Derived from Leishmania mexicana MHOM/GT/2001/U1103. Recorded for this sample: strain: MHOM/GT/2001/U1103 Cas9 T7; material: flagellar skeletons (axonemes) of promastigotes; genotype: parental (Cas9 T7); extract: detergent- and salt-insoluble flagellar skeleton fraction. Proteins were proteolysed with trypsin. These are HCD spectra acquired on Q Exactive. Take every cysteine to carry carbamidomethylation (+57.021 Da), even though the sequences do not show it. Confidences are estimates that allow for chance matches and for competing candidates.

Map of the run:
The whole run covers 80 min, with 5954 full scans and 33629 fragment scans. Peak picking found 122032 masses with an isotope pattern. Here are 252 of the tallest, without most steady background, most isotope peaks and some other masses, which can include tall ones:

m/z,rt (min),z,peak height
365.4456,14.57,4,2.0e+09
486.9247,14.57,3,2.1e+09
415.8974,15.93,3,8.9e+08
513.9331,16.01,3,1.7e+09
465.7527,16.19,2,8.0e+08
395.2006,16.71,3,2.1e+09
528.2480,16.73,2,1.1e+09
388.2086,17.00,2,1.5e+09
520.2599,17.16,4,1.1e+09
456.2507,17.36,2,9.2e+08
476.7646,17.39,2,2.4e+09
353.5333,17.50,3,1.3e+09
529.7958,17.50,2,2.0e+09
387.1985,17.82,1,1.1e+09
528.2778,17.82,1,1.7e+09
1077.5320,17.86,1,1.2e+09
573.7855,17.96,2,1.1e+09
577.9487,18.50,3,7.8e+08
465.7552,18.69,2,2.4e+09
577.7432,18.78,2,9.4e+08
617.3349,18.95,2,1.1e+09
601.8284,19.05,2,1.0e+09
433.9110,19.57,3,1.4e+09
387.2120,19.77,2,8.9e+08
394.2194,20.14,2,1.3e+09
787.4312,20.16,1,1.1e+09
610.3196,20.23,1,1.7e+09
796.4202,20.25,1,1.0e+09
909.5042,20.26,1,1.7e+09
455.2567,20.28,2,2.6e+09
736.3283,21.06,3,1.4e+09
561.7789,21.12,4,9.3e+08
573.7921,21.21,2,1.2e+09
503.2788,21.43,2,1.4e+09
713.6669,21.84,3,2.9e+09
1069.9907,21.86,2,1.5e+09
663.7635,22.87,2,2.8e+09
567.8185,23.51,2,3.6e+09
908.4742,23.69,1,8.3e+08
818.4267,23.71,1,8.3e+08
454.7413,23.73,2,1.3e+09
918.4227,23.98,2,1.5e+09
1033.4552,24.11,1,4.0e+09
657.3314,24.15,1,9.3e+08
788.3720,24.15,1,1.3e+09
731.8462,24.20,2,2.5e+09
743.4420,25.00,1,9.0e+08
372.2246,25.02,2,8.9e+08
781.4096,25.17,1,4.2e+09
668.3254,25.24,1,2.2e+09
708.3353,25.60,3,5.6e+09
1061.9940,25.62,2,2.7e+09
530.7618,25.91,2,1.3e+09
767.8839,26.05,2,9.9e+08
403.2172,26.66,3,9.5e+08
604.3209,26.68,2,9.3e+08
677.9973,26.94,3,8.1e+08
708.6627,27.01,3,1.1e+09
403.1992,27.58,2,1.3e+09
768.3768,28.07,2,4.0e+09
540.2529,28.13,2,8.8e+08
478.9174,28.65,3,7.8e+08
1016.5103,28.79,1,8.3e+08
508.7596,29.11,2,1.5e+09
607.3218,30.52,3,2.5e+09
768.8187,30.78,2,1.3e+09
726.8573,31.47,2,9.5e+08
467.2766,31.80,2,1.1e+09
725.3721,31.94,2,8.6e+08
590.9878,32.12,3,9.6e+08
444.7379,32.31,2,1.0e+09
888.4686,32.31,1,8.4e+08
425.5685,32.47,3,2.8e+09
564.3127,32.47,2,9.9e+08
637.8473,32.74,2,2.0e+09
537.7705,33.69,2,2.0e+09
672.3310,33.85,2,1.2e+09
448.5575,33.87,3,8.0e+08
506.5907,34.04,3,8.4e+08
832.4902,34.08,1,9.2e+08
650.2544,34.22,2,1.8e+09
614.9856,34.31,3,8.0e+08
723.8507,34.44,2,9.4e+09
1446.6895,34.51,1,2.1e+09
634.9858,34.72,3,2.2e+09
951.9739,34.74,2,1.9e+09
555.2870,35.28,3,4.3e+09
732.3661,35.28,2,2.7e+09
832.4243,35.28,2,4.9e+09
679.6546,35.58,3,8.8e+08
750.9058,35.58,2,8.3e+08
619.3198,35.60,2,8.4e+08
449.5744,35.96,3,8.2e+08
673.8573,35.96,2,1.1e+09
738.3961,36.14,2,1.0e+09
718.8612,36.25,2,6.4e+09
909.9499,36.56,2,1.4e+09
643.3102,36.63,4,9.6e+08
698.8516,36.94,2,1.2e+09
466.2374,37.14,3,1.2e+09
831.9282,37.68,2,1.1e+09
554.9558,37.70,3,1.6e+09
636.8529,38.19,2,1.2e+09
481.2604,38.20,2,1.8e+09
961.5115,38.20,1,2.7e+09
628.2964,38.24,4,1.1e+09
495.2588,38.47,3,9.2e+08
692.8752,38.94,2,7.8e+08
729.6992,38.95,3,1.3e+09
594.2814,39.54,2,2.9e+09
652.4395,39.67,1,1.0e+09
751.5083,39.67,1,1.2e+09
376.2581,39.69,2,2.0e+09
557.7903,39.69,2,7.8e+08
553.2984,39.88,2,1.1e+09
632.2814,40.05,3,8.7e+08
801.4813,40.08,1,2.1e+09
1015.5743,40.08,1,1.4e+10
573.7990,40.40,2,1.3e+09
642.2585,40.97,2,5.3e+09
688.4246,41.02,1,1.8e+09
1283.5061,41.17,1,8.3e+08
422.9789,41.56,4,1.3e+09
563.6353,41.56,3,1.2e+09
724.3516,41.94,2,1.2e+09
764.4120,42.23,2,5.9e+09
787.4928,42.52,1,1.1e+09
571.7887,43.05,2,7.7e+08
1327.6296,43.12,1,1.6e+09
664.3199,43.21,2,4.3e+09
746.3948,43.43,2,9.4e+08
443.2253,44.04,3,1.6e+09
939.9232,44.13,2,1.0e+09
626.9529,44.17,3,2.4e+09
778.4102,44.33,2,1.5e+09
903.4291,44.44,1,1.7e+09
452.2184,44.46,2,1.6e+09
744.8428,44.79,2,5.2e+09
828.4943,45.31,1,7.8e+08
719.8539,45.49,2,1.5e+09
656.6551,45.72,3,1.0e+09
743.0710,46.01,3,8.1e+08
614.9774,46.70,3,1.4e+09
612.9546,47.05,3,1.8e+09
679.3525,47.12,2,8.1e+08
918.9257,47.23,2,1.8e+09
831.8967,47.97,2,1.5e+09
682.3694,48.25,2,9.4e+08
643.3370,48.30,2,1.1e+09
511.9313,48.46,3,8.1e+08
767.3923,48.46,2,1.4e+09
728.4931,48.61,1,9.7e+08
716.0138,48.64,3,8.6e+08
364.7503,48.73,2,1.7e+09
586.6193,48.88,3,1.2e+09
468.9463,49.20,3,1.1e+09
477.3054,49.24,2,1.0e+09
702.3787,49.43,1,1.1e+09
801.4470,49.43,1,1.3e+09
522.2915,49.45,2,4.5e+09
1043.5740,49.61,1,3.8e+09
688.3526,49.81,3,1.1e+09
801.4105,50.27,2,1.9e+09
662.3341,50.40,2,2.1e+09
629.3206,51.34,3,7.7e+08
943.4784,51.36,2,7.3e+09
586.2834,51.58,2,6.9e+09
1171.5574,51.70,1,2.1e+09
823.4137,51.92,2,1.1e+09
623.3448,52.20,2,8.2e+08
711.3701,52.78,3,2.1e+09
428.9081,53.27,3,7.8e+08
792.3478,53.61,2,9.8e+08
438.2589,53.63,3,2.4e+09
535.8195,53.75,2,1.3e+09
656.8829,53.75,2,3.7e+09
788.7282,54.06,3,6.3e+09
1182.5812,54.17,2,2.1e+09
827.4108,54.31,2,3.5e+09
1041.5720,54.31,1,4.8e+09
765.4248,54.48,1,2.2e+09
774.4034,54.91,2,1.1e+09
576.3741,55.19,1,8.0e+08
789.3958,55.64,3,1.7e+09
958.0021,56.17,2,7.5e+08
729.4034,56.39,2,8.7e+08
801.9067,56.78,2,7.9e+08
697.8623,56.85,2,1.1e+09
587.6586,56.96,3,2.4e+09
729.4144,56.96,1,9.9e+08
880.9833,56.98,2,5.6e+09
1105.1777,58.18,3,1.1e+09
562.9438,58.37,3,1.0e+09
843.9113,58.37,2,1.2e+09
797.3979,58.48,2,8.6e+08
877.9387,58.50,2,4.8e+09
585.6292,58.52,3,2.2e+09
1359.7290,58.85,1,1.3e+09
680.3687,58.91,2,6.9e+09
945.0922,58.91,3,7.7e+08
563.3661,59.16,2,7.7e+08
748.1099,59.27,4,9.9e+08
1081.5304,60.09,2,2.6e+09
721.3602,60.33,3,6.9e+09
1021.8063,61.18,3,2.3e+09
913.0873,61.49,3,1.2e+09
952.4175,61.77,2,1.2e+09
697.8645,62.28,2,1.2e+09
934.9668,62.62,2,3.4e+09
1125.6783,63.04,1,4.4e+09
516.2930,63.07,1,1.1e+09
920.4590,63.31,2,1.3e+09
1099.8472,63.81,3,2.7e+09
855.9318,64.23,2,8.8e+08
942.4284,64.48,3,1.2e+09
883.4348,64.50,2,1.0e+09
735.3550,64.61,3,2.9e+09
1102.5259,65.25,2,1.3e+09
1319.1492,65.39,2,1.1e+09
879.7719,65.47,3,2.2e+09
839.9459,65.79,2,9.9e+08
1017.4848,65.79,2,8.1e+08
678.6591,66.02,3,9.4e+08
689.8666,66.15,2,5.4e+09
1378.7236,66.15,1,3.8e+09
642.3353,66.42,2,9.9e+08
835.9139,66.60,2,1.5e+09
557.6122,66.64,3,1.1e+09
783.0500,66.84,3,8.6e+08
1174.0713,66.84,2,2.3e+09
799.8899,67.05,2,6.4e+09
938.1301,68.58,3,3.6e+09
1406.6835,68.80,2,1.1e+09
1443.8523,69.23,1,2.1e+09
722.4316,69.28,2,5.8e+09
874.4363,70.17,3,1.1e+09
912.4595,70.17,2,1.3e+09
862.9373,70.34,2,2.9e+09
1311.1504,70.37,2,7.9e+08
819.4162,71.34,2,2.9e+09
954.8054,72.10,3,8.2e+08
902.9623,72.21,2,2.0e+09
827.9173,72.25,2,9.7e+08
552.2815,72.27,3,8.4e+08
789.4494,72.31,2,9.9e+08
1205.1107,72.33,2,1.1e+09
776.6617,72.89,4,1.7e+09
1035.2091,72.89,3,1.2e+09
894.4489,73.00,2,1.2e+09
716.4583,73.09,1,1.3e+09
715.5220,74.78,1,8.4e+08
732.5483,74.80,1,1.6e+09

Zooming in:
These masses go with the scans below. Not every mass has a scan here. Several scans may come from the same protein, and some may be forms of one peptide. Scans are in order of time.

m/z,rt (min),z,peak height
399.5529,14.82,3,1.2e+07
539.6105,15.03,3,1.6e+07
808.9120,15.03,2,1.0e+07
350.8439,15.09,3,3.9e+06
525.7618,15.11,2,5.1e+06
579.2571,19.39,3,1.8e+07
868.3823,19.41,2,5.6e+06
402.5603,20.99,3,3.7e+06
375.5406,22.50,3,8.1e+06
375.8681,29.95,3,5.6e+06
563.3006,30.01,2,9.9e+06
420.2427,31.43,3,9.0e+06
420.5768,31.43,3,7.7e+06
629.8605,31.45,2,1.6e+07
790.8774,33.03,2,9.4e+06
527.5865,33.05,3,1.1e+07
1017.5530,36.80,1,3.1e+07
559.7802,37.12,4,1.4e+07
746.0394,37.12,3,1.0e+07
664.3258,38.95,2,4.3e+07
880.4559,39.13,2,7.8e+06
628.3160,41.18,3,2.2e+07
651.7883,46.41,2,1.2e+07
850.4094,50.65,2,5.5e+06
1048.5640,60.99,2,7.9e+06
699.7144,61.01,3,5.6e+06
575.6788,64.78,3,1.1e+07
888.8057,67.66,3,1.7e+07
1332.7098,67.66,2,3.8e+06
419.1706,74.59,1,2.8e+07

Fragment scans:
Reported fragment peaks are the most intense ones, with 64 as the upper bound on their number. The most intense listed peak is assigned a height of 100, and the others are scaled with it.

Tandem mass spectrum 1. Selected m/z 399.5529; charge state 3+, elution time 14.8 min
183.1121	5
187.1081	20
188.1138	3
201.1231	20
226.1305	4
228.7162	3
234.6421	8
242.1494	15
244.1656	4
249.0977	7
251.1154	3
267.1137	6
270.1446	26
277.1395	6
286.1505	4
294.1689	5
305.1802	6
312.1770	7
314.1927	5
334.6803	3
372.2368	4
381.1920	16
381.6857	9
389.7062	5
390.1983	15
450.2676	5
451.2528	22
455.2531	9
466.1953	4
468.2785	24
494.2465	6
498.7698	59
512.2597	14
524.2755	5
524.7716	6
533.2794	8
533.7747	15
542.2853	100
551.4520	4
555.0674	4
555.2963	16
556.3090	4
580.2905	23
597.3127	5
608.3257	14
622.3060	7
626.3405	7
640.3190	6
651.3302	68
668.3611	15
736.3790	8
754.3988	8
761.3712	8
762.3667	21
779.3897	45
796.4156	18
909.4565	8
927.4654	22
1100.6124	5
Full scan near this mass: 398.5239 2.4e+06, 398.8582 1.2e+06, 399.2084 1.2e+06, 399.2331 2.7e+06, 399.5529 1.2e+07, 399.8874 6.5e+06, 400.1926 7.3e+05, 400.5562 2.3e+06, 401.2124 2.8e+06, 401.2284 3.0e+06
Peak assignments:
183.11  b2-H2O
201.12  b2
226.13  y3-NH3++
234.64  y3++
242.15  internal-LQ
270.14  b3-H2O
294.17  internal-HR
314.19  y2-NH3
334.68  y5++
389.71  y6-H2O++
390.20  y6-NH3++
450.27  y3-H2O
451.25  y3-NH3
455.25  y7++
468.28  y3
494.25  internal-AEHR
498.77  y8++
533.28  y9-H2O++
533.77  y9-NH3++
542.29  y9++
580.29  y4-NH3
651.33  y5-NH3
668.36  y5
779.39  y6-NH3
796.42  y6
Proposed peptide: LSSLQAEHRR [0.90]

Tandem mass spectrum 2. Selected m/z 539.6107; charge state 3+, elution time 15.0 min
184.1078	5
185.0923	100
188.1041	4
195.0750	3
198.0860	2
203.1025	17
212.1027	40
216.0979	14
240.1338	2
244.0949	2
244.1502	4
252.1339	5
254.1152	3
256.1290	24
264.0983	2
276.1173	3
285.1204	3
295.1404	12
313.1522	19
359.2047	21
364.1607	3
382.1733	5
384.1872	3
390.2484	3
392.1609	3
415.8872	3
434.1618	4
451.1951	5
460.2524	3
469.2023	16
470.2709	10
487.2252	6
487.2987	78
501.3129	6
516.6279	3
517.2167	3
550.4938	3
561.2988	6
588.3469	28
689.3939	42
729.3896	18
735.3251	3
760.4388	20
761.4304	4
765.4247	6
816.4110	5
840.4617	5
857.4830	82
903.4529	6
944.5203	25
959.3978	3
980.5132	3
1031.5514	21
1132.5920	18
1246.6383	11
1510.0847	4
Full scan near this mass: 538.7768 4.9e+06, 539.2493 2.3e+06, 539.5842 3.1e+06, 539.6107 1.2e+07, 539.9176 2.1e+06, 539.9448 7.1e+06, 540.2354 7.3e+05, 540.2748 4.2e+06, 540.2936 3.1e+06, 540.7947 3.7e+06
Peak assignments:
184.11  internal-PN-CO
185.09  b2-H2O
188.10  internal-NT-CO
198.09  internal-NT-H2O
203.10  b2
212.10  internal-PN
216.10  internal-NT
244.15  y4++
256.13  b3-H2O
276.12  internal-TSS
295.14  internal-PNT-H2O
313.15  internal-PNT
384.19  internal-TAPN
390.25  y3
470.27  y4-NH3
487.30  y4
588.35  y5
689.39  y6
760.44  y7
840.46  y8-NH3
857.48  y8
944.52  y9
1031.55  y10
1132.59  y11
1246.64  y12
Proposed peptide: TTAPNTSSPATTPSRK [0.99]

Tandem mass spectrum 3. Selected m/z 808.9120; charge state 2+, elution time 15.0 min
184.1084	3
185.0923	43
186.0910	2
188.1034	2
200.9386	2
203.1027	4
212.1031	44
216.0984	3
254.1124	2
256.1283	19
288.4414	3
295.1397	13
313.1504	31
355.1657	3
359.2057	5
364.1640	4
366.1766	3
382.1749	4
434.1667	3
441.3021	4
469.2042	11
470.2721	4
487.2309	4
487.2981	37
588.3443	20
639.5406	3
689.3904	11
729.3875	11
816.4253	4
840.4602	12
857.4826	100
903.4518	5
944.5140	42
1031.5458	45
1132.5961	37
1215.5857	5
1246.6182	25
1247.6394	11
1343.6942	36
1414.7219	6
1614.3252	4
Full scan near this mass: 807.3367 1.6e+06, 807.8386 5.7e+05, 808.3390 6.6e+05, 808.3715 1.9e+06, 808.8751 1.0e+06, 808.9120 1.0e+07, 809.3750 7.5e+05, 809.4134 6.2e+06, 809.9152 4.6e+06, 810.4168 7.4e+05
The same neutral mass as scan 2, in a different charge state and at about the same time. Shared peaks include that scan's y4, y5, y6, y8, y9, y10, y11 and y12.
Peak assignments:
184.11  internal-PN-CO
185.09  b2-H2O
188.10  internal-NT-CO
203.10  b2
212.10  internal-PN
216.10  internal-NT
256.13  b3-H2O
295.14  internal-PNT-H2O
313.15  internal-PNT
470.27  y4-NH3
487.30  y4
588.34  y5
689.39  y6
840.46  y8-NH3
857.48  y8
944.51  y9
1031.55  y10
1132.60  y11
1246.62  y12
1343.69  y13
1414.72  y14
Proposed peptide: TTAPNTSSPATTPSRK [0.90]

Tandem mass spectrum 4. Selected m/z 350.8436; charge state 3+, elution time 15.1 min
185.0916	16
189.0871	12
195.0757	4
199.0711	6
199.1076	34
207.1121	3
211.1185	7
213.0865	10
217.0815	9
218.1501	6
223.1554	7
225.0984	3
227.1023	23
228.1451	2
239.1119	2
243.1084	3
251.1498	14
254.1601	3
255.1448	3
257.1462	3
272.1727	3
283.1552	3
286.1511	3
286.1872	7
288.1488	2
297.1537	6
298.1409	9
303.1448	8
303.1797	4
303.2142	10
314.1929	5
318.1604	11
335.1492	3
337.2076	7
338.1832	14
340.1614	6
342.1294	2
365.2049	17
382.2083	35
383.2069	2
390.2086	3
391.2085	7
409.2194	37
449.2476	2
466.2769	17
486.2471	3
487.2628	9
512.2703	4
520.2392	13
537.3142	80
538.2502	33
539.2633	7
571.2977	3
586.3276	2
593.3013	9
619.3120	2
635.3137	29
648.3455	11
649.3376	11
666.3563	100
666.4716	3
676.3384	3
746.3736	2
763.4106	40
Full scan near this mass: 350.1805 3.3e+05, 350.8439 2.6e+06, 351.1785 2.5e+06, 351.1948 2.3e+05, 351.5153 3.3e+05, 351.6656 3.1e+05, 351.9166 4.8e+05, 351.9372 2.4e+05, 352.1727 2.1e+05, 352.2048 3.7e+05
Peak assignments:
185.09  internal-DP-CO
189.09  internal-TD-CO
199.07  internal-TD-H2O
199.11  internal-PE-CO
213.09  internal-DP
217.08  internal-TD
227.10  internal-PE
286.19  y2-NH3
298.14  internal-PEA
303.21  y2
342.13  internal-DPE
382.21  y6++
391.21  internal-AYR
449.25  y3-NH3
466.28  y3
537.31  y4
648.35  y5-H2O
666.36  y5
763.41  y6
Proposed peptide: ATDPEAYRK [0.90]

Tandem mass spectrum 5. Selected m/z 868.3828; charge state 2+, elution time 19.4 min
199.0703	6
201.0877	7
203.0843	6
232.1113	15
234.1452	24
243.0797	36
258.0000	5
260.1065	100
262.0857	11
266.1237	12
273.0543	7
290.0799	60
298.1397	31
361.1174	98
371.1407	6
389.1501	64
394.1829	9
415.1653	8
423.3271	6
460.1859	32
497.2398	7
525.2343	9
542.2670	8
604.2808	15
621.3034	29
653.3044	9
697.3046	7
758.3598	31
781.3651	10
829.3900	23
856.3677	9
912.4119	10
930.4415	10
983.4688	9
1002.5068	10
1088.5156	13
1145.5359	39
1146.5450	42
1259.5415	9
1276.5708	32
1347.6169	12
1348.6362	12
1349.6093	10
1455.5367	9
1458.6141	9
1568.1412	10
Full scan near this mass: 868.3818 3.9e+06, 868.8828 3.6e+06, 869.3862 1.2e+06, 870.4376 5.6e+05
Peak assignments:
201.09  internal-EA
203.08  internal-AM
232.11  a2
234.15  y2
260.11  b2
262.09  internal-CE-CO
266.12  internal-HQ
290.08  internal-CE
361.12  internal-CEA
371.14  b3-H2O
389.15  b3
394.18  internal-HQQ
460.19  b4
604.28  y5-NH3
621.30  y5
758.36  y6
829.39  y7
930.44  y8
983.47  y9-H2O
1088.52  y10
1145.54  y11
1146.55  y11 isotope
1259.54  y12-NH3
1276.57  y12
1347.62  y13
Proposed peptide: VCEAMGSATAHQQMSK [0.99]

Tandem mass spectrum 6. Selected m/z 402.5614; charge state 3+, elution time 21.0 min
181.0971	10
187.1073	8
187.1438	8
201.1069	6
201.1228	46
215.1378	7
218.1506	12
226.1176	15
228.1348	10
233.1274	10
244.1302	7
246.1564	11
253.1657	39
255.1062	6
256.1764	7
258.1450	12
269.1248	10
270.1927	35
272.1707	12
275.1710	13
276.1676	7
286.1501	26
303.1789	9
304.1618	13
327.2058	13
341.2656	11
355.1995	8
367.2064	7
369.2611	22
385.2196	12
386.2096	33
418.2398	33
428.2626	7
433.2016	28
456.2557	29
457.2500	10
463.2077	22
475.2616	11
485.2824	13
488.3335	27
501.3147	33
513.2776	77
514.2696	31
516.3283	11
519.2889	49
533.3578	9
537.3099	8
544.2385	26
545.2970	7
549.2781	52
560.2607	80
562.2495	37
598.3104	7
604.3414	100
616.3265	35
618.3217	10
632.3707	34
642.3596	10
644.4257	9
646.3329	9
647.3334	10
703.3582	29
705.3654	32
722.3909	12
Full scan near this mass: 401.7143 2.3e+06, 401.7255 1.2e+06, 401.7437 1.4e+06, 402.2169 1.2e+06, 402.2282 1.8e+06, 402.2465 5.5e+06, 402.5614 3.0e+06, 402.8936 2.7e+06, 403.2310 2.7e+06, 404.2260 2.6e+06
Peak assignments:
253.17  b2-NH3
270.19  b2
286.15  y2-H2O
304.16  y2
341.27  a3
369.26  b3
433.20  y3
488.33  a4
516.33  b4
544.24  y4-H2O
562.25  y4
644.43  b5
Proposed peptide: LRVFKEEER [0.99]

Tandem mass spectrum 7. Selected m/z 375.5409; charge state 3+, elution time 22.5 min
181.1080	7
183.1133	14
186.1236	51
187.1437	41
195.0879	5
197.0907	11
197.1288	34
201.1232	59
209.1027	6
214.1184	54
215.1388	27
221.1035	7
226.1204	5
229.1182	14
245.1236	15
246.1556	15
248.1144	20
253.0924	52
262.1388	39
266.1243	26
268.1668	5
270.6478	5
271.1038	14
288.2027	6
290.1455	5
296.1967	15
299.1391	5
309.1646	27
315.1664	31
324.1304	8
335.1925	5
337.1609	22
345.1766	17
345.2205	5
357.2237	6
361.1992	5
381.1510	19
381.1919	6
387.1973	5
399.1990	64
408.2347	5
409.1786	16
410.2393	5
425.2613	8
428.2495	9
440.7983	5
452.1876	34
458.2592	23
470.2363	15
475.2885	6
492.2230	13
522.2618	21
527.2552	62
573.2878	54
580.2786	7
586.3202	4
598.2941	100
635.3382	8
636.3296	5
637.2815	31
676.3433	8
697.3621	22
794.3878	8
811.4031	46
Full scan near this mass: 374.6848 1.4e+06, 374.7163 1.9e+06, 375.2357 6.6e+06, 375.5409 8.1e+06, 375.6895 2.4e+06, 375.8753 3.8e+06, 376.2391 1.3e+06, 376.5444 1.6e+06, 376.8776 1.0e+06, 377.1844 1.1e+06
Peak assignments:
187.14  a2
197.13  b2-H2O
215.14  b2
262.14  y2
266.12  internal-GAH
296.20  b3-H2O
315.17  internal-TVN
324.13  internal-AHD
337.16  internal-AGAH
381.15  internal-GAHD
381.19  y3-H2O
399.20  y3
410.24  b4-H2O
428.25  b4
470.24  y4
527.26  y5
580.28  y6-H2O
598.29  y6
697.36  y7
794.39  y8-NH3
811.40  y8
Proposed peptide: ITVNVAGAHDK [0.99]

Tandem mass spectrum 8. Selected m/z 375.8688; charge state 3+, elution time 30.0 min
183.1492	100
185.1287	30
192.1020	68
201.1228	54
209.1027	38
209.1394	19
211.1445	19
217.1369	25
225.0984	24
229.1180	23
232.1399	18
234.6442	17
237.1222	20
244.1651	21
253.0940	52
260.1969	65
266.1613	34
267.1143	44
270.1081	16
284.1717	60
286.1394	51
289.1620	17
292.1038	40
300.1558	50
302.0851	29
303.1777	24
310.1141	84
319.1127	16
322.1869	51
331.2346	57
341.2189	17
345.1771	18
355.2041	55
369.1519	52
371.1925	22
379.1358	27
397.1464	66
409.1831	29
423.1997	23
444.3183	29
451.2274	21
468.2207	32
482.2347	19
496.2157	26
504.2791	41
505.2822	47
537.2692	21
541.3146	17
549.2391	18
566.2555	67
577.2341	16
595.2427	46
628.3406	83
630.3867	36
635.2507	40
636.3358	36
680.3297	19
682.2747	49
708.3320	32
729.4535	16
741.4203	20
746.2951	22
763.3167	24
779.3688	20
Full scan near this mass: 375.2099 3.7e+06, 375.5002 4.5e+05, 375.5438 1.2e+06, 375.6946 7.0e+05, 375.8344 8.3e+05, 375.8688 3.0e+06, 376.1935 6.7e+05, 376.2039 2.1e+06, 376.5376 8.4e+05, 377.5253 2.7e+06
Peak assignments:
260.20  y2
331.23  y3
369.15  a4
379.14  b4-H2O
397.15  b4
444.32  y4
468.22  a5
496.22  b5
549.24  b6-H2O
630.39  y6
682.27  b7
729.45  y7
Proposed peptide: SGDHVADIALK [0.99]

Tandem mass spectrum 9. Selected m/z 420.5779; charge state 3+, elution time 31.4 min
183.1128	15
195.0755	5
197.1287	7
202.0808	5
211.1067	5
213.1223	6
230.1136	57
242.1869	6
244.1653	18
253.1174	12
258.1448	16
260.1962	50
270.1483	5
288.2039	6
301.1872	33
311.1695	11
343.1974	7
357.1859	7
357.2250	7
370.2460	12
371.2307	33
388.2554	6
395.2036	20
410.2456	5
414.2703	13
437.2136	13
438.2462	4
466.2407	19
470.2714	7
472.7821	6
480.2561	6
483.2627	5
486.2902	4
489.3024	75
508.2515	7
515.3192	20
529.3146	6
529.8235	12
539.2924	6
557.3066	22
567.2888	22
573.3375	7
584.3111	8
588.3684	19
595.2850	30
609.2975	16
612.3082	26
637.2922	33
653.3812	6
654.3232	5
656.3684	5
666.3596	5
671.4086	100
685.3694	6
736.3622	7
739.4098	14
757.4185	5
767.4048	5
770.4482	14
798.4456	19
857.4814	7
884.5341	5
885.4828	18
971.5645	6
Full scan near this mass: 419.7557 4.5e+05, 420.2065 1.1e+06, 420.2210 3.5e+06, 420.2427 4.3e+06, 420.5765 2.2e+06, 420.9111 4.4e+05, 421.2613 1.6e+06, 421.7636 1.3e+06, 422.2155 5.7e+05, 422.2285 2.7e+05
Peak assignments:
202.08  b2
242.19  y2-H2O
260.20  y2
343.20  internal-TQL
357.19  internal-RAE
357.23  internal-SLR
370.25  y3-H2O
371.23  y3-NH3
388.26  y3
470.27  internal-LRAE
472.78  y8++
489.30  y4
529.31  y9++
588.37  y5
654.32  b6-NH3
770.45  y7-H2O
Proposed peptide: NSLRAEVTQLK at M+1 [0.99]

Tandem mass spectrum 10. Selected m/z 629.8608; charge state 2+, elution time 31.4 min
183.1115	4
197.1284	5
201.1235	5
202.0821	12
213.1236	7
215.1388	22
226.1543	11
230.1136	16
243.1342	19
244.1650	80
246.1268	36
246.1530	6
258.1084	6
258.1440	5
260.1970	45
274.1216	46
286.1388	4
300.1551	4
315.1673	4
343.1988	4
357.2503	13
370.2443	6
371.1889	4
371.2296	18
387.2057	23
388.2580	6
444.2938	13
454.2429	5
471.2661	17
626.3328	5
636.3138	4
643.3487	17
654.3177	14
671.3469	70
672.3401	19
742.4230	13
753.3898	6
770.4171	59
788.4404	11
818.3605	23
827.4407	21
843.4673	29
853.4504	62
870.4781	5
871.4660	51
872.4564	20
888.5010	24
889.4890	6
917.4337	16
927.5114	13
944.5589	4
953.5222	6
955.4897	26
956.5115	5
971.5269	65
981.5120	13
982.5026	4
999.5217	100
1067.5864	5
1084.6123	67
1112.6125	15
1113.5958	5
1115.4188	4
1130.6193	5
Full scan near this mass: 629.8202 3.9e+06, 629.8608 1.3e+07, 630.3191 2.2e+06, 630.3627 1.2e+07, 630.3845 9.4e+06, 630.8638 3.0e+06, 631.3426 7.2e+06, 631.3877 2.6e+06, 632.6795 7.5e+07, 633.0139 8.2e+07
Peak assignments:
183.11  internal-SL-H2O
201.12  internal-SL
202.08  b2
230.11  internal-TQ
260.20  y2
300.16  internal-AEV
315.17  b3
343.20  internal-TQL
370.24  y3-H2O
371.23  y3-NH3
388.26  y3
454.24  b4-NH3
471.27  b4
643.35  a6
654.32  b6-NH3
671.35  b6
742.42  a7
753.39  b7-NH3
770.42  b7
843.47  a8
853.45  b8-H2O
871.47  b8
944.56  y8
971.53  a9
981.51  b9-H2O
982.50  b9-NH3
999.52  b9
1084.61  a10
1112.61  b10
Proposed peptide: NSLRAEVTQLK [0.99]

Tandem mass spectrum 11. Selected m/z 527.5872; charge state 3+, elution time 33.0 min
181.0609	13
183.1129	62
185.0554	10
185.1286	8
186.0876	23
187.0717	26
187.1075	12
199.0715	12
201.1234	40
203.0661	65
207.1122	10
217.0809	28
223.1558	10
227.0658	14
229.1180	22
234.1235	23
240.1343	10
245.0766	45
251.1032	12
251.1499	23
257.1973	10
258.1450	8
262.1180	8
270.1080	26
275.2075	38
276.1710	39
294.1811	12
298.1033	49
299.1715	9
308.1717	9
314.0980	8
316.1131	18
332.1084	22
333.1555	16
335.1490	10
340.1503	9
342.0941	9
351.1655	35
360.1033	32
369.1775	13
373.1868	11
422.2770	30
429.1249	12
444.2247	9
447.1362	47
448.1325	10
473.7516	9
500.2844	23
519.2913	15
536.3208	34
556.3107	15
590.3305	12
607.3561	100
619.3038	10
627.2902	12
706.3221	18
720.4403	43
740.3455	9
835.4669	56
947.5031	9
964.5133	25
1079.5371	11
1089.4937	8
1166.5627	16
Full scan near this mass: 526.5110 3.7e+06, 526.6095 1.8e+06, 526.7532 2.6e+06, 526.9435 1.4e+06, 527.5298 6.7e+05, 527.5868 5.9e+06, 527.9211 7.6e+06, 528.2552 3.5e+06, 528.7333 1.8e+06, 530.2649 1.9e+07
Peak assignments:
187.07  b2
257.20  y2-H2O
275.21  y2
298.10  b3-H2O
299.17  internal-IAN
314.10  internal-SDE-H2O
316.11  b3
332.11  internal-SDE
333.16  internal-ANF
342.09  internal-DED-H2O
360.10  internal-DED
422.28  y3
447.14  internal-SDED
473.75  y8-H2O++
519.29  y4-NH3
536.32  y4
590.33  y5-NH3
607.36  y5
720.44  y6
835.47  y7
964.51  y8
1079.54  y9
1166.56  y10
Proposed peptide: EGEVSDEDIANFKK [0.99]

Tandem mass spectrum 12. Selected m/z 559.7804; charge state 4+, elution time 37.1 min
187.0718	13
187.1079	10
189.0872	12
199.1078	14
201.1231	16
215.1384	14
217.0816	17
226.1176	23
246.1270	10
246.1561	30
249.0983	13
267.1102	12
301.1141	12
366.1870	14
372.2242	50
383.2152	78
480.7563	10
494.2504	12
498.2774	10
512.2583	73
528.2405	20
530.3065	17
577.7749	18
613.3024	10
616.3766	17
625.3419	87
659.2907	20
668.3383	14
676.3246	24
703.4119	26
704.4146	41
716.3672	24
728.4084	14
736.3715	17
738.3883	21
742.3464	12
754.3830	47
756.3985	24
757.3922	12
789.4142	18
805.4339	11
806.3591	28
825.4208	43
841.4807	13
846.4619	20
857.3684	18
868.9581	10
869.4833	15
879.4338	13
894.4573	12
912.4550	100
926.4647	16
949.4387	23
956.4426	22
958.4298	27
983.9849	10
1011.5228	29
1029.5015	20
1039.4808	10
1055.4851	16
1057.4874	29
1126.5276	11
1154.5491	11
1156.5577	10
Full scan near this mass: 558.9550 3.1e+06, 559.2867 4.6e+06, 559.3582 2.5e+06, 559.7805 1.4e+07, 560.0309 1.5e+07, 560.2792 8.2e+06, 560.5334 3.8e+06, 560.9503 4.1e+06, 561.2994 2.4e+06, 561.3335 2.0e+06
Peak assignments:
187.11  internal-VS
189.09  internal-TD-CO
199.11  internal-PT
217.08  internal-TD
246.16  y2
249.10  internal-EH-H2O
267.11  internal-EH
366.19  y3-NH3
383.22  y3
494.25  y4-H2O
512.26  y4
528.24  b10++
625.34  y5
736.37  y6-H2O
754.38  y6
825.42  y7
868.96  y16++
912.46  y8
926.46  y17++
983.98  y18++
1011.52  y9
1055.49  b10
Proposed peptide: APTDDEVNRGAVVSAELEHAR [0.98]

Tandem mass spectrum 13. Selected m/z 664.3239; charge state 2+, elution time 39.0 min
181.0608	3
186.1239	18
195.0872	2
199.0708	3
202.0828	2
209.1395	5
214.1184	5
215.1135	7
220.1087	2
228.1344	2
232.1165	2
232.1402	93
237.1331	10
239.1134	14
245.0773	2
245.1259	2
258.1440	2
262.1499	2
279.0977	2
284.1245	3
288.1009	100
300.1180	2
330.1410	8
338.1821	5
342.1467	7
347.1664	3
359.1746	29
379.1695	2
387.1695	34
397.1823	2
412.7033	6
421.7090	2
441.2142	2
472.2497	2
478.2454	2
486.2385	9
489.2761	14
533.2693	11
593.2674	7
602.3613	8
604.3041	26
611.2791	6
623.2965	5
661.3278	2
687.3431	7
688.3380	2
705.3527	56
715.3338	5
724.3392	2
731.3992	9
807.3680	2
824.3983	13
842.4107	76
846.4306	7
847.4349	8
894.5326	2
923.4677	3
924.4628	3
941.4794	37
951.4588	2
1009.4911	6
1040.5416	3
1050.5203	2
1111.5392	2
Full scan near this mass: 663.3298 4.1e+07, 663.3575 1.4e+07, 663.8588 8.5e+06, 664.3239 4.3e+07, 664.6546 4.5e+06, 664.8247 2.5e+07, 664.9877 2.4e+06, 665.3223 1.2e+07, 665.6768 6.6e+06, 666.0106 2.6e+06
Peak assignments:
186.12  internal-NV-CO
209.14  internal-VH-CO
214.12  internal-NV
215.11  y2-NH3
232.14  y2
237.13  internal-VH
239.11  internal-HT
258.14  internal-ASV
288.10  b2
330.14  y3-NH3
338.18  internal-VHT
347.17  y3
359.17  a3
387.17  b3
397.18  internal-HTAS
412.70  y8-H2O++
421.71  y8++
486.24  b4
533.27  y5
604.30  y6
623.30  b5
687.34  y7-H2O
705.35  y7
724.34  b6
824.40  y8-H2O
842.41  y8
923.47  y9-H2O
924.46  y9-H2O isotope
941.48  y9
1040.54  y10
Proposed peptide: [Acetyl]-MNVVHTASVDGR [0.99]
Apparently also in the isolation window: ESTYDEIGGLSR, charge 2, m/z 663.81; its peaks: y2 262.15, y5 489.28, y6 602.36, y7 731.40, y8 846.43, y9 1009.49

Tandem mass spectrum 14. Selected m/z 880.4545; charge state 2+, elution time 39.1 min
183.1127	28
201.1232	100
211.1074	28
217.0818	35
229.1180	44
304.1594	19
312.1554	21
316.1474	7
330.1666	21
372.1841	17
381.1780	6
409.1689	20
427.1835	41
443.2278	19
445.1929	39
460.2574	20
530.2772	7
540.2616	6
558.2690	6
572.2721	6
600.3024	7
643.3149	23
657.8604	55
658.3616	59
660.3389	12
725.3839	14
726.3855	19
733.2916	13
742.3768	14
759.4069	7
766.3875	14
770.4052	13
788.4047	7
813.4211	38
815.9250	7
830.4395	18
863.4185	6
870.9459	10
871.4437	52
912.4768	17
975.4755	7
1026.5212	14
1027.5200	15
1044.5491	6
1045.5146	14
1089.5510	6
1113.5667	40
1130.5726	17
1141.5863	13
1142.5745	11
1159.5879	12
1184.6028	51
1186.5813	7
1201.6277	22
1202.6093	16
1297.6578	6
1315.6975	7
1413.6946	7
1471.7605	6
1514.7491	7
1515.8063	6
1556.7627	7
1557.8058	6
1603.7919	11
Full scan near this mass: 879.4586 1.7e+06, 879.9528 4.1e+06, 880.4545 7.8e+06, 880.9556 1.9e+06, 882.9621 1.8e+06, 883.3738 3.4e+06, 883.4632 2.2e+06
Peak assignments:
201.12  a2
211.11  b2-H2O
217.08  internal-TD
229.12  b2
304.16  y2
312.16  b3-H2O
316.15  internal-VTD
330.17  b3
372.18  internal-ASNV
427.18  b4-H2O
443.23  y3-NH3
445.19  b4
460.26  y3
530.28  a5
540.26  b5-H2O
558.27  b5
572.27  y4-NH3
643.31  y5-NH3
657.86  y12++
658.36  y12++ isotope
660.34  y5
742.38  y6-NH3
759.41  y6
813.42  y7-NH3
830.44  y7
870.95  p-H2O++
871.44  p-NH3++
912.48  y8-NH3
1026.52  y9-NH3
1027.52  y9-NH3 isotope
1113.57  y10-NH3
1130.57  y10
1184.60  y11-NH3
1201.63  y11
1297.66  y12-NH3
Proposed peptide: EVTDIASNVAVAERER at M+1 [0.99]

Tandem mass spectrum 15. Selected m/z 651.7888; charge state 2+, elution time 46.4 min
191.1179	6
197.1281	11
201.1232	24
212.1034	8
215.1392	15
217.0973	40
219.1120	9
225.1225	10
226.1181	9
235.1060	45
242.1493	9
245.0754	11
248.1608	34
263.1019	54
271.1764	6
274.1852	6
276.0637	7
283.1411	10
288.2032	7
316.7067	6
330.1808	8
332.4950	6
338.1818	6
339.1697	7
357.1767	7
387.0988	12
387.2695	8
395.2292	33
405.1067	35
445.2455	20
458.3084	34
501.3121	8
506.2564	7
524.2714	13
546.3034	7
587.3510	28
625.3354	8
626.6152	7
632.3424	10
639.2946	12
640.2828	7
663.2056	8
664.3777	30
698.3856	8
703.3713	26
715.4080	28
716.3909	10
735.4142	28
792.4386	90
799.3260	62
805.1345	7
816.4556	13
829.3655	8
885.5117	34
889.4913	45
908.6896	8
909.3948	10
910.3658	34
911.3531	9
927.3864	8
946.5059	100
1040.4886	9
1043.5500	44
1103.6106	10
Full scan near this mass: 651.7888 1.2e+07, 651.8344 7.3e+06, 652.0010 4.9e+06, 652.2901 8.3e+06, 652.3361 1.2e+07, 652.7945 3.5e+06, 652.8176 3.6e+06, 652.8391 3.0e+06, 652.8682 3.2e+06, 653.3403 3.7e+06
Peak assignments:
235.11  a2
248.16  y2
263.10  b2
357.18  internal-DLQ
387.10  internal-CDE-H2O
395.23  y3
405.11  internal-CDE
506.26  y4-H2O
524.27  y4
639.29  y5
799.33  y6
910.37  y7-NH3
927.39  y7
Proposed peptide: FDLQCDEFTK [0.99]
Apparently also in the isolation window: AGMPGPGAYNLVR, charge 2, m/z 651.84; its peaks: y2 274.19, y3 387.27, y4 501.31, y5 664.38, y6 735.41, y7 792.44, y8 889.49, y9 946.51

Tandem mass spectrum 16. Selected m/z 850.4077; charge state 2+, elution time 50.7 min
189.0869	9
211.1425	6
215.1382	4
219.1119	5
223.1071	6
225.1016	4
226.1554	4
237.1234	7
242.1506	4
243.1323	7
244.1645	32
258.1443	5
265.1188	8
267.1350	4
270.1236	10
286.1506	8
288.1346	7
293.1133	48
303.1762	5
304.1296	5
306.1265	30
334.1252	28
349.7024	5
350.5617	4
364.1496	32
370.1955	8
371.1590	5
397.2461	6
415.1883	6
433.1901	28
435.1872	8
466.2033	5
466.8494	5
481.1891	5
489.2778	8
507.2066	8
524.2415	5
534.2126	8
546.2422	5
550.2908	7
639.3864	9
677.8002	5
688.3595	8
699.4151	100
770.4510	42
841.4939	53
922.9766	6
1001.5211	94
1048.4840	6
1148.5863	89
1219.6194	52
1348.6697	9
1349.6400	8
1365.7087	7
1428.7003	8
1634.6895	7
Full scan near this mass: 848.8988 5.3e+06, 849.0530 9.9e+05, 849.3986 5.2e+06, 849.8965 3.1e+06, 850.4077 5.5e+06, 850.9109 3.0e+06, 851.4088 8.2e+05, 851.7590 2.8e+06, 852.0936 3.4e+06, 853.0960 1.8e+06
Peak assignments:
189.09  b2
211.14  internal-PL
219.11  internal-AF
237.12  internal-TY-CO
265.12  internal-TY
286.15  y2-NH3
293.11  internal-YE
303.18  y2
364.15  internal-YEA
397.25  internal-PLSV
481.19  b4
489.28  y4
534.21  b5-H2O
699.42  y6
770.45  y7
841.49  y8
1001.52  y9
1148.59  y10
1219.62  y11
1348.67  y12
Proposed peptide: STYEAFCAAPLSVQR [0.99]

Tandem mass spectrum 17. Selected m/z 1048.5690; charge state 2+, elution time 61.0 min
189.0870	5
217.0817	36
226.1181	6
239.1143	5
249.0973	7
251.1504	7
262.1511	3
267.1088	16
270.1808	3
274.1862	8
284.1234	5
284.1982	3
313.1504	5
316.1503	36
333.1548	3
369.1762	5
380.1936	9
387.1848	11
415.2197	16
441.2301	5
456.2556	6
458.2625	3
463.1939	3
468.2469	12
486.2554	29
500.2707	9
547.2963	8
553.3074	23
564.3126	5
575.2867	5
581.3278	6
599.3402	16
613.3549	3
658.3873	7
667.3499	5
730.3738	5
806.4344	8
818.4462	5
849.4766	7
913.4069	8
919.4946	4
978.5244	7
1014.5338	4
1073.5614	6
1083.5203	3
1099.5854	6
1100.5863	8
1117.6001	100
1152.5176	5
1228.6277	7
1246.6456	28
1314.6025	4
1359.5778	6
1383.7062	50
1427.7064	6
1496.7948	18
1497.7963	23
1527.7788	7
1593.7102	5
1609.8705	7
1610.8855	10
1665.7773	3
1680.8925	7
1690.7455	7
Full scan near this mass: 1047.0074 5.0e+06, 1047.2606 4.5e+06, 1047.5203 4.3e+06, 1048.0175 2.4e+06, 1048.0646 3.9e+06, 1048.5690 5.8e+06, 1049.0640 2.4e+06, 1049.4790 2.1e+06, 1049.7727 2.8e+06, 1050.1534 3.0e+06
Peak assignments:
189.09  a2
217.08  b2
239.11  internal-HE-CO
249.10  internal-HE-H2O
251.15  internal-LH
262.15  y2
267.11  internal-HE
270.18  internal-VVA
284.20  internal-VAL
316.15  b3
380.19  internal-LHE
415.22  b4
458.26  a5
468.25  b5-H2O
486.26  b5
547.30  y4
581.33  b6-H2O
599.34  b6
818.45  y7
849.48  b8
919.49  y8
978.52  b9
1099.59  y10-H2O
1100.59  y10-NH3
1117.60  y10
1228.63  y11-H2O
1246.65  y11
1383.71  y12
1496.79  y13
1497.80  y13 isotope
1609.87  y14
1610.89  y14 isotope
1680.89  y15
Proposed peptide: SEVVALLHEPTTGTIWVSR at M+1 [0.99]

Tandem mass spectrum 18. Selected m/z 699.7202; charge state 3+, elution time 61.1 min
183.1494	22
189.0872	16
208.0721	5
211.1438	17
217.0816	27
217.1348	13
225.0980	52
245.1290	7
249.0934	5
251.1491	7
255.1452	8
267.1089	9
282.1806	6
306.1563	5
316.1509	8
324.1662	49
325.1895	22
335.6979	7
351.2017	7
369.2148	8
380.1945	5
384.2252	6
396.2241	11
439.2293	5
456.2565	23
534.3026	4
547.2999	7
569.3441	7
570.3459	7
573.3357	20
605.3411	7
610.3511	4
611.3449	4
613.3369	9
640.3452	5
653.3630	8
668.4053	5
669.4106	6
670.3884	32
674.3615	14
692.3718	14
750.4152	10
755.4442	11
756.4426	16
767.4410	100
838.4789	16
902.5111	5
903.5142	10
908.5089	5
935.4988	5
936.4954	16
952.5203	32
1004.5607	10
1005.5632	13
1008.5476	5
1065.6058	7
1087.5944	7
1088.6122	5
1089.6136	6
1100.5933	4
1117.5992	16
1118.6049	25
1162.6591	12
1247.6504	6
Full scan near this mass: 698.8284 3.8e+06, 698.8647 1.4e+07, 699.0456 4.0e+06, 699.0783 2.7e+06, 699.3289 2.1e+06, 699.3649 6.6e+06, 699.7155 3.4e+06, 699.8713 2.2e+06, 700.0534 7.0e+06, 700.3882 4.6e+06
Peak assignments:
189.09  a2
217.08  b2
245.13  y2-NH3
316.15  b3
547.30  y4
1004.56  y18++
1100.59  y10-NH3
1117.60  y10
1118.60  y10 isotope
Proposed peptide: SEVVALLHEPTTGTIWVSR at M+2 [0.45]; or anything else [0.55]

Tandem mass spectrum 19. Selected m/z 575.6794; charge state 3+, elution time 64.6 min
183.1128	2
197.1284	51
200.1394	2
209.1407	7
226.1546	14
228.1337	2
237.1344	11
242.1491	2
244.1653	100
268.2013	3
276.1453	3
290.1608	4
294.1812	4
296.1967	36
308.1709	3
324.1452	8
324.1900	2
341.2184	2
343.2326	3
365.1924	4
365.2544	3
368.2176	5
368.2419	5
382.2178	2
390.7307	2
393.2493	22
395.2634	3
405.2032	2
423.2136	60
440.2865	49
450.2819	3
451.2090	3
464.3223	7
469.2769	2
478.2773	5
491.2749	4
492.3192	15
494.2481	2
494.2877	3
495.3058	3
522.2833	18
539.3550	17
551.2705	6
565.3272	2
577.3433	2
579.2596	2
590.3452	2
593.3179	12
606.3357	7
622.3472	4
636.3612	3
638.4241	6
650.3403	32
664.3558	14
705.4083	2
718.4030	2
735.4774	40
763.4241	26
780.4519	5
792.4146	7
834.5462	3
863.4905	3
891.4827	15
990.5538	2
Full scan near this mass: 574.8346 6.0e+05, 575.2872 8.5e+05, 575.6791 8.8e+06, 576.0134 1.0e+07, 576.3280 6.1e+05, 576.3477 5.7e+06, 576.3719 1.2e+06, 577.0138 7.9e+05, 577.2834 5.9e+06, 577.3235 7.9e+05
Peak assignments:
197.13  internal-VP
200.14  internal-QV-CO
209.14  internal-HV-CO
226.15  y2-H2O
228.13  internal-QV
237.13  internal-HV
242.15  internal-LQ
244.17  y2
294.18  internal-PVP
296.20  internal-VPV
308.17  internal-HVA
324.15  internal-WH
341.22  internal-LQV
343.23  y3
365.19  internal-HVAG
368.24  y7++
382.22  b7++
393.25  internal-PVVP
395.26  internal-VPVV
405.20  b3-H2O
423.21  b3
440.29  y4
492.32  internal-PVVPV
494.25  internal-WHVA
494.29  a4
522.28  b4
539.36  y5
565.33  a5
593.32  b5
622.35  a6
638.42  y6
650.34  b6
735.48  y7
763.42  b7
834.55  y8
863.49  a8
891.48  b8
990.55  b9
Proposed peptide: VWHVAGLQVPVVPVPK [0.99]

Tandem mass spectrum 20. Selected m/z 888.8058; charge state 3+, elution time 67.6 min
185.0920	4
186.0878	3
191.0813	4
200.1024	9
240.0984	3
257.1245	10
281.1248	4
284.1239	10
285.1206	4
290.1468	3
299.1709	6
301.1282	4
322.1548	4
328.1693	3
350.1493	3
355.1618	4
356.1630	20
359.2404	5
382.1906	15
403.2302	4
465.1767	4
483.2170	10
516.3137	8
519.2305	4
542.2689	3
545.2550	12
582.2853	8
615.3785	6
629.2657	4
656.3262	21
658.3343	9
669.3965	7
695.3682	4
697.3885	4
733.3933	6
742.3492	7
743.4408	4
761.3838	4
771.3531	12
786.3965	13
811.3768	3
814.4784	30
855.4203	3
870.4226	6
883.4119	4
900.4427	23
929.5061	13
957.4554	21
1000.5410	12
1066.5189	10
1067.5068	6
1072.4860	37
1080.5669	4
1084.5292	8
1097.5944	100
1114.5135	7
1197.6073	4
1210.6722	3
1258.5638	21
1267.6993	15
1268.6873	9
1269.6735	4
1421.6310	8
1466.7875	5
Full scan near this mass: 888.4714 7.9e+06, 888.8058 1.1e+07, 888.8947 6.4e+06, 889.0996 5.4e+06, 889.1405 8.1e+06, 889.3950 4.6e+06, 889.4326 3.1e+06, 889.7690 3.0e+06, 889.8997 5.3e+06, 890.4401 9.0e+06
Peak assignments:
185.09  internal-PS
186.09  internal-QG
200.10  internal-AQ
257.12  internal-AQG
284.12  internal-PAD
290.15  y2
299.17  internal-QGL
301.13  internal-HY
355.16  internal-PADA
382.19  b3
403.23  y3
483.22  internal-PADAQ
516.31  y4
542.27  internal-HYLQ
545.26  b4
582.29  internal-PADAQV
615.38  y5
658.33  b5
743.44  y6
786.40  b6
814.48  y7
883.41  b7-NH3
900.44  b7
929.51  y8
1000.54  y9
1066.52  b9-H2O
1067.51  b9-NH3
1080.57  y10-NH3
1084.53  b9
1097.59  y10
1197.61  b10
1210.67  y11
1267.70  y12
1466.79  y14
Proposed peptide: LMHYLQNPSIAQGLPADAQVLLDR at M+1 [0.99]

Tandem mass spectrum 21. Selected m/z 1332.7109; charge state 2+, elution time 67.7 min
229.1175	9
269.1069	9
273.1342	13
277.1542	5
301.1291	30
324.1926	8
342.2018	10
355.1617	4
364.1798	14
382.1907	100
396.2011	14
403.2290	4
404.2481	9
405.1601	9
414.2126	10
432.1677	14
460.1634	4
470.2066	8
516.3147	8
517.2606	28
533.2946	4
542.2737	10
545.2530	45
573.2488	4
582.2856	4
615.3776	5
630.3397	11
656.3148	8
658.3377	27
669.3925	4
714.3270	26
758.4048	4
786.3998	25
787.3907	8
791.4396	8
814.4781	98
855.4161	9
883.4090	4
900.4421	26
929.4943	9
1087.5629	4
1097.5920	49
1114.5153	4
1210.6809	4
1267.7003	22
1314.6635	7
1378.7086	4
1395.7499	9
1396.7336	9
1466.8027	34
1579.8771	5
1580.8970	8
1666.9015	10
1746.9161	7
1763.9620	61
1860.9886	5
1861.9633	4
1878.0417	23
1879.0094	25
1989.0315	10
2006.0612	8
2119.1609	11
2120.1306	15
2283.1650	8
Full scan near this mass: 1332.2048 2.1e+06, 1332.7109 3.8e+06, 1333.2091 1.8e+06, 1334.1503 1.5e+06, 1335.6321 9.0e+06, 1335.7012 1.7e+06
Peak assignments:
229.12  internal-LD
269.11  internal-MH
273.13  internal-HY-CO
277.15  internal-YL
301.13  internal-HY
342.20  internal-LLD
355.16  internal-PADA
364.18  b3-H2O
382.19  b3
403.23  y3
414.21  internal-HYL
432.17  internal-MHY
516.31  y4
517.26  a4
542.27  internal-HYLQ
545.25  b4
582.29  internal-PADAQV
615.38  y5
630.34  a5
658.34  b5
758.40  a6
786.40  b6
814.48  y7
883.41  b7-NH3
900.44  b7
929.49  y8
1097.59  y10
1210.68  y11
1267.70  y12
1378.71  b12-H2O
1395.75  y13
1466.80  y14
1579.88  y15
1666.90  y16
1746.92  y17-NH3
1763.96  y17
1860.99  y18-NH3
1989.03  y19-NH3
2006.06  y19
2119.16  y20
Proposed peptide: LMHYLQNPSIAQGLPADAQVLLDR at M+1 [0.99]

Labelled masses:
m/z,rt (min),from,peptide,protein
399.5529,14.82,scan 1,LSSLQAEHRR,Guanine nucleotide-binding protein subunit beta-like protein (E9ALC7)
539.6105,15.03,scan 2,TTAPNTSSPATTPSRK,Guanine nucleotide-binding protein subunit beta-like protein (E9ALC7)
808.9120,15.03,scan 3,TTAPNTSSPATTPSRK,Guanine nucleotide-binding protein subunit beta-like protein (E9ALC7)
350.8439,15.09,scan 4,ATDPEAYRK,Guanine nucleotide-binding protein subunit beta-like protein (E9ALC7)
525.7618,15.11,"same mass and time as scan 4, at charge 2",ATDPEAYRK,Guanine nucleotide-binding protein subunit beta-like protein (E9ALC7)
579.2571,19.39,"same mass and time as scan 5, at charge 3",VCEAMGSATAHQQMSK,Guanine nucleotide-binding protein subunit beta-like protein (E9ALC7)
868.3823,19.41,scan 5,VCEAMGSATAHQQMSK,Guanine nucleotide-binding protein subunit beta-like protein (E9ALC7)
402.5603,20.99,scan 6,LRVFKEEER,Guanine nucleotide-binding protein subunit beta-like protein (E9ALC7)
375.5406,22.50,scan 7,ITVNVAGAHDK,Guanine nucleotide-binding protein subunit beta-like protein (E9ALC7)
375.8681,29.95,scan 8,SGDHVADIALK,Guanine nucleotide-binding protein subunit beta-like protein (E9ALC7)
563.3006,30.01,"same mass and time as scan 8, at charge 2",SGDHVADIALK,Guanine nucleotide-binding protein subunit beta-like protein (E9ALC7)
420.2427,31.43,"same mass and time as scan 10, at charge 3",NSLRAEVTQLK,Guanine nucleotide-binding protein subunit beta-like protein (E9ALC7)
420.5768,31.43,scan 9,NSLRAEVTQLK at M+1,Guanine nucleotide-binding protein subunit beta-like protein (E9ALC7)
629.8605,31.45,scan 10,NSLRAEVTQLK,Guanine nucleotide-binding protein subunit beta-like protein (E9ALC7)
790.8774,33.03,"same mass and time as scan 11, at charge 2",EGEVSDEDIANFKK,Guanine nucleotide-binding protein subunit beta-like protein (E9ALC7)
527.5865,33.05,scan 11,EGEVSDEDIANFKK,Guanine nucleotide-binding protein subunit beta-like protein (E9ALC7)
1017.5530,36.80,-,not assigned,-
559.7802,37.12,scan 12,APTDDEVNRGAVVSAELEHAR,Guanine nucleotide-binding protein subunit beta-like protein (E9ALC7)
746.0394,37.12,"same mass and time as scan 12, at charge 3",APTDDEVNRGAVVSAELEHAR,Guanine nucleotide-binding protein subunit beta-like protein (E9ALC7)
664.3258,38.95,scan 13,[Acetyl]-MNVVHTASVDGR,Guanine nucleotide-binding protein subunit beta-like protein (E9ALC7)
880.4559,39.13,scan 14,EVTDIASNVAVAERER at M+1,Guanine nucleotide-binding protein subunit beta-like protein (E9ALC7)
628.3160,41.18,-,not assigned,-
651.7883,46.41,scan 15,FDLQCDEFTK,Guanine nucleotide-binding protein subunit beta-like protein (E9ALC7)
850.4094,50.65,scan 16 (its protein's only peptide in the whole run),STYEAFCAAPLSVQR,Hypothetical predicted transmembrane protein (E9AWN4) (rests on one peptide)
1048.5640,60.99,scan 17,SEVVALLHEPTTGTIWVSR at M+1,Guanine nucleotide-binding protein subunit beta-like protein (E9ALC7)
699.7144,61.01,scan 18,SEVVALLHEPTTGTIWVSR at M+2 (only a guess),"Guanine nucleotide-binding protein subunit beta-like protein (E9ALC7), if the peptide is right"
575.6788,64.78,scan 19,VWHVAGLQVPVVPVPK,Guanine nucleotide-binding protein subunit beta-like protein (E9ALC7)
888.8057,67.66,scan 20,LMHYLQNPSIAQGLPADAQVLLDR at M+1,Guanine nucleotide-binding protein subunit beta-like protein (E9ALC7)
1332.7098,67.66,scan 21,LMHYLQNPSIAQGLPADAQVLLDR at M+1,Guanine nucleotide-binding protein subunit beta-like protein (E9ALC7)
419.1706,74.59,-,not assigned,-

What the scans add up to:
- Scans 1, 2, 3, 4, 5, 6, 7, 8, 9, 10, 11, 12, 13, 14, 15, 17, 19, 20 and 21: 16 peptides of Guanine nucleotide-binding protein subunit beta-like protein (LMXM_07_1080, E9ALC7). These scans cover residues 1-12, 37-47, 179-197, 253-263, 290-305, 359-367, 395-421, 466-512, 574-583, 602-634, 642-655 and 783-798 of its 838 residues. Scan 18 may belong here too.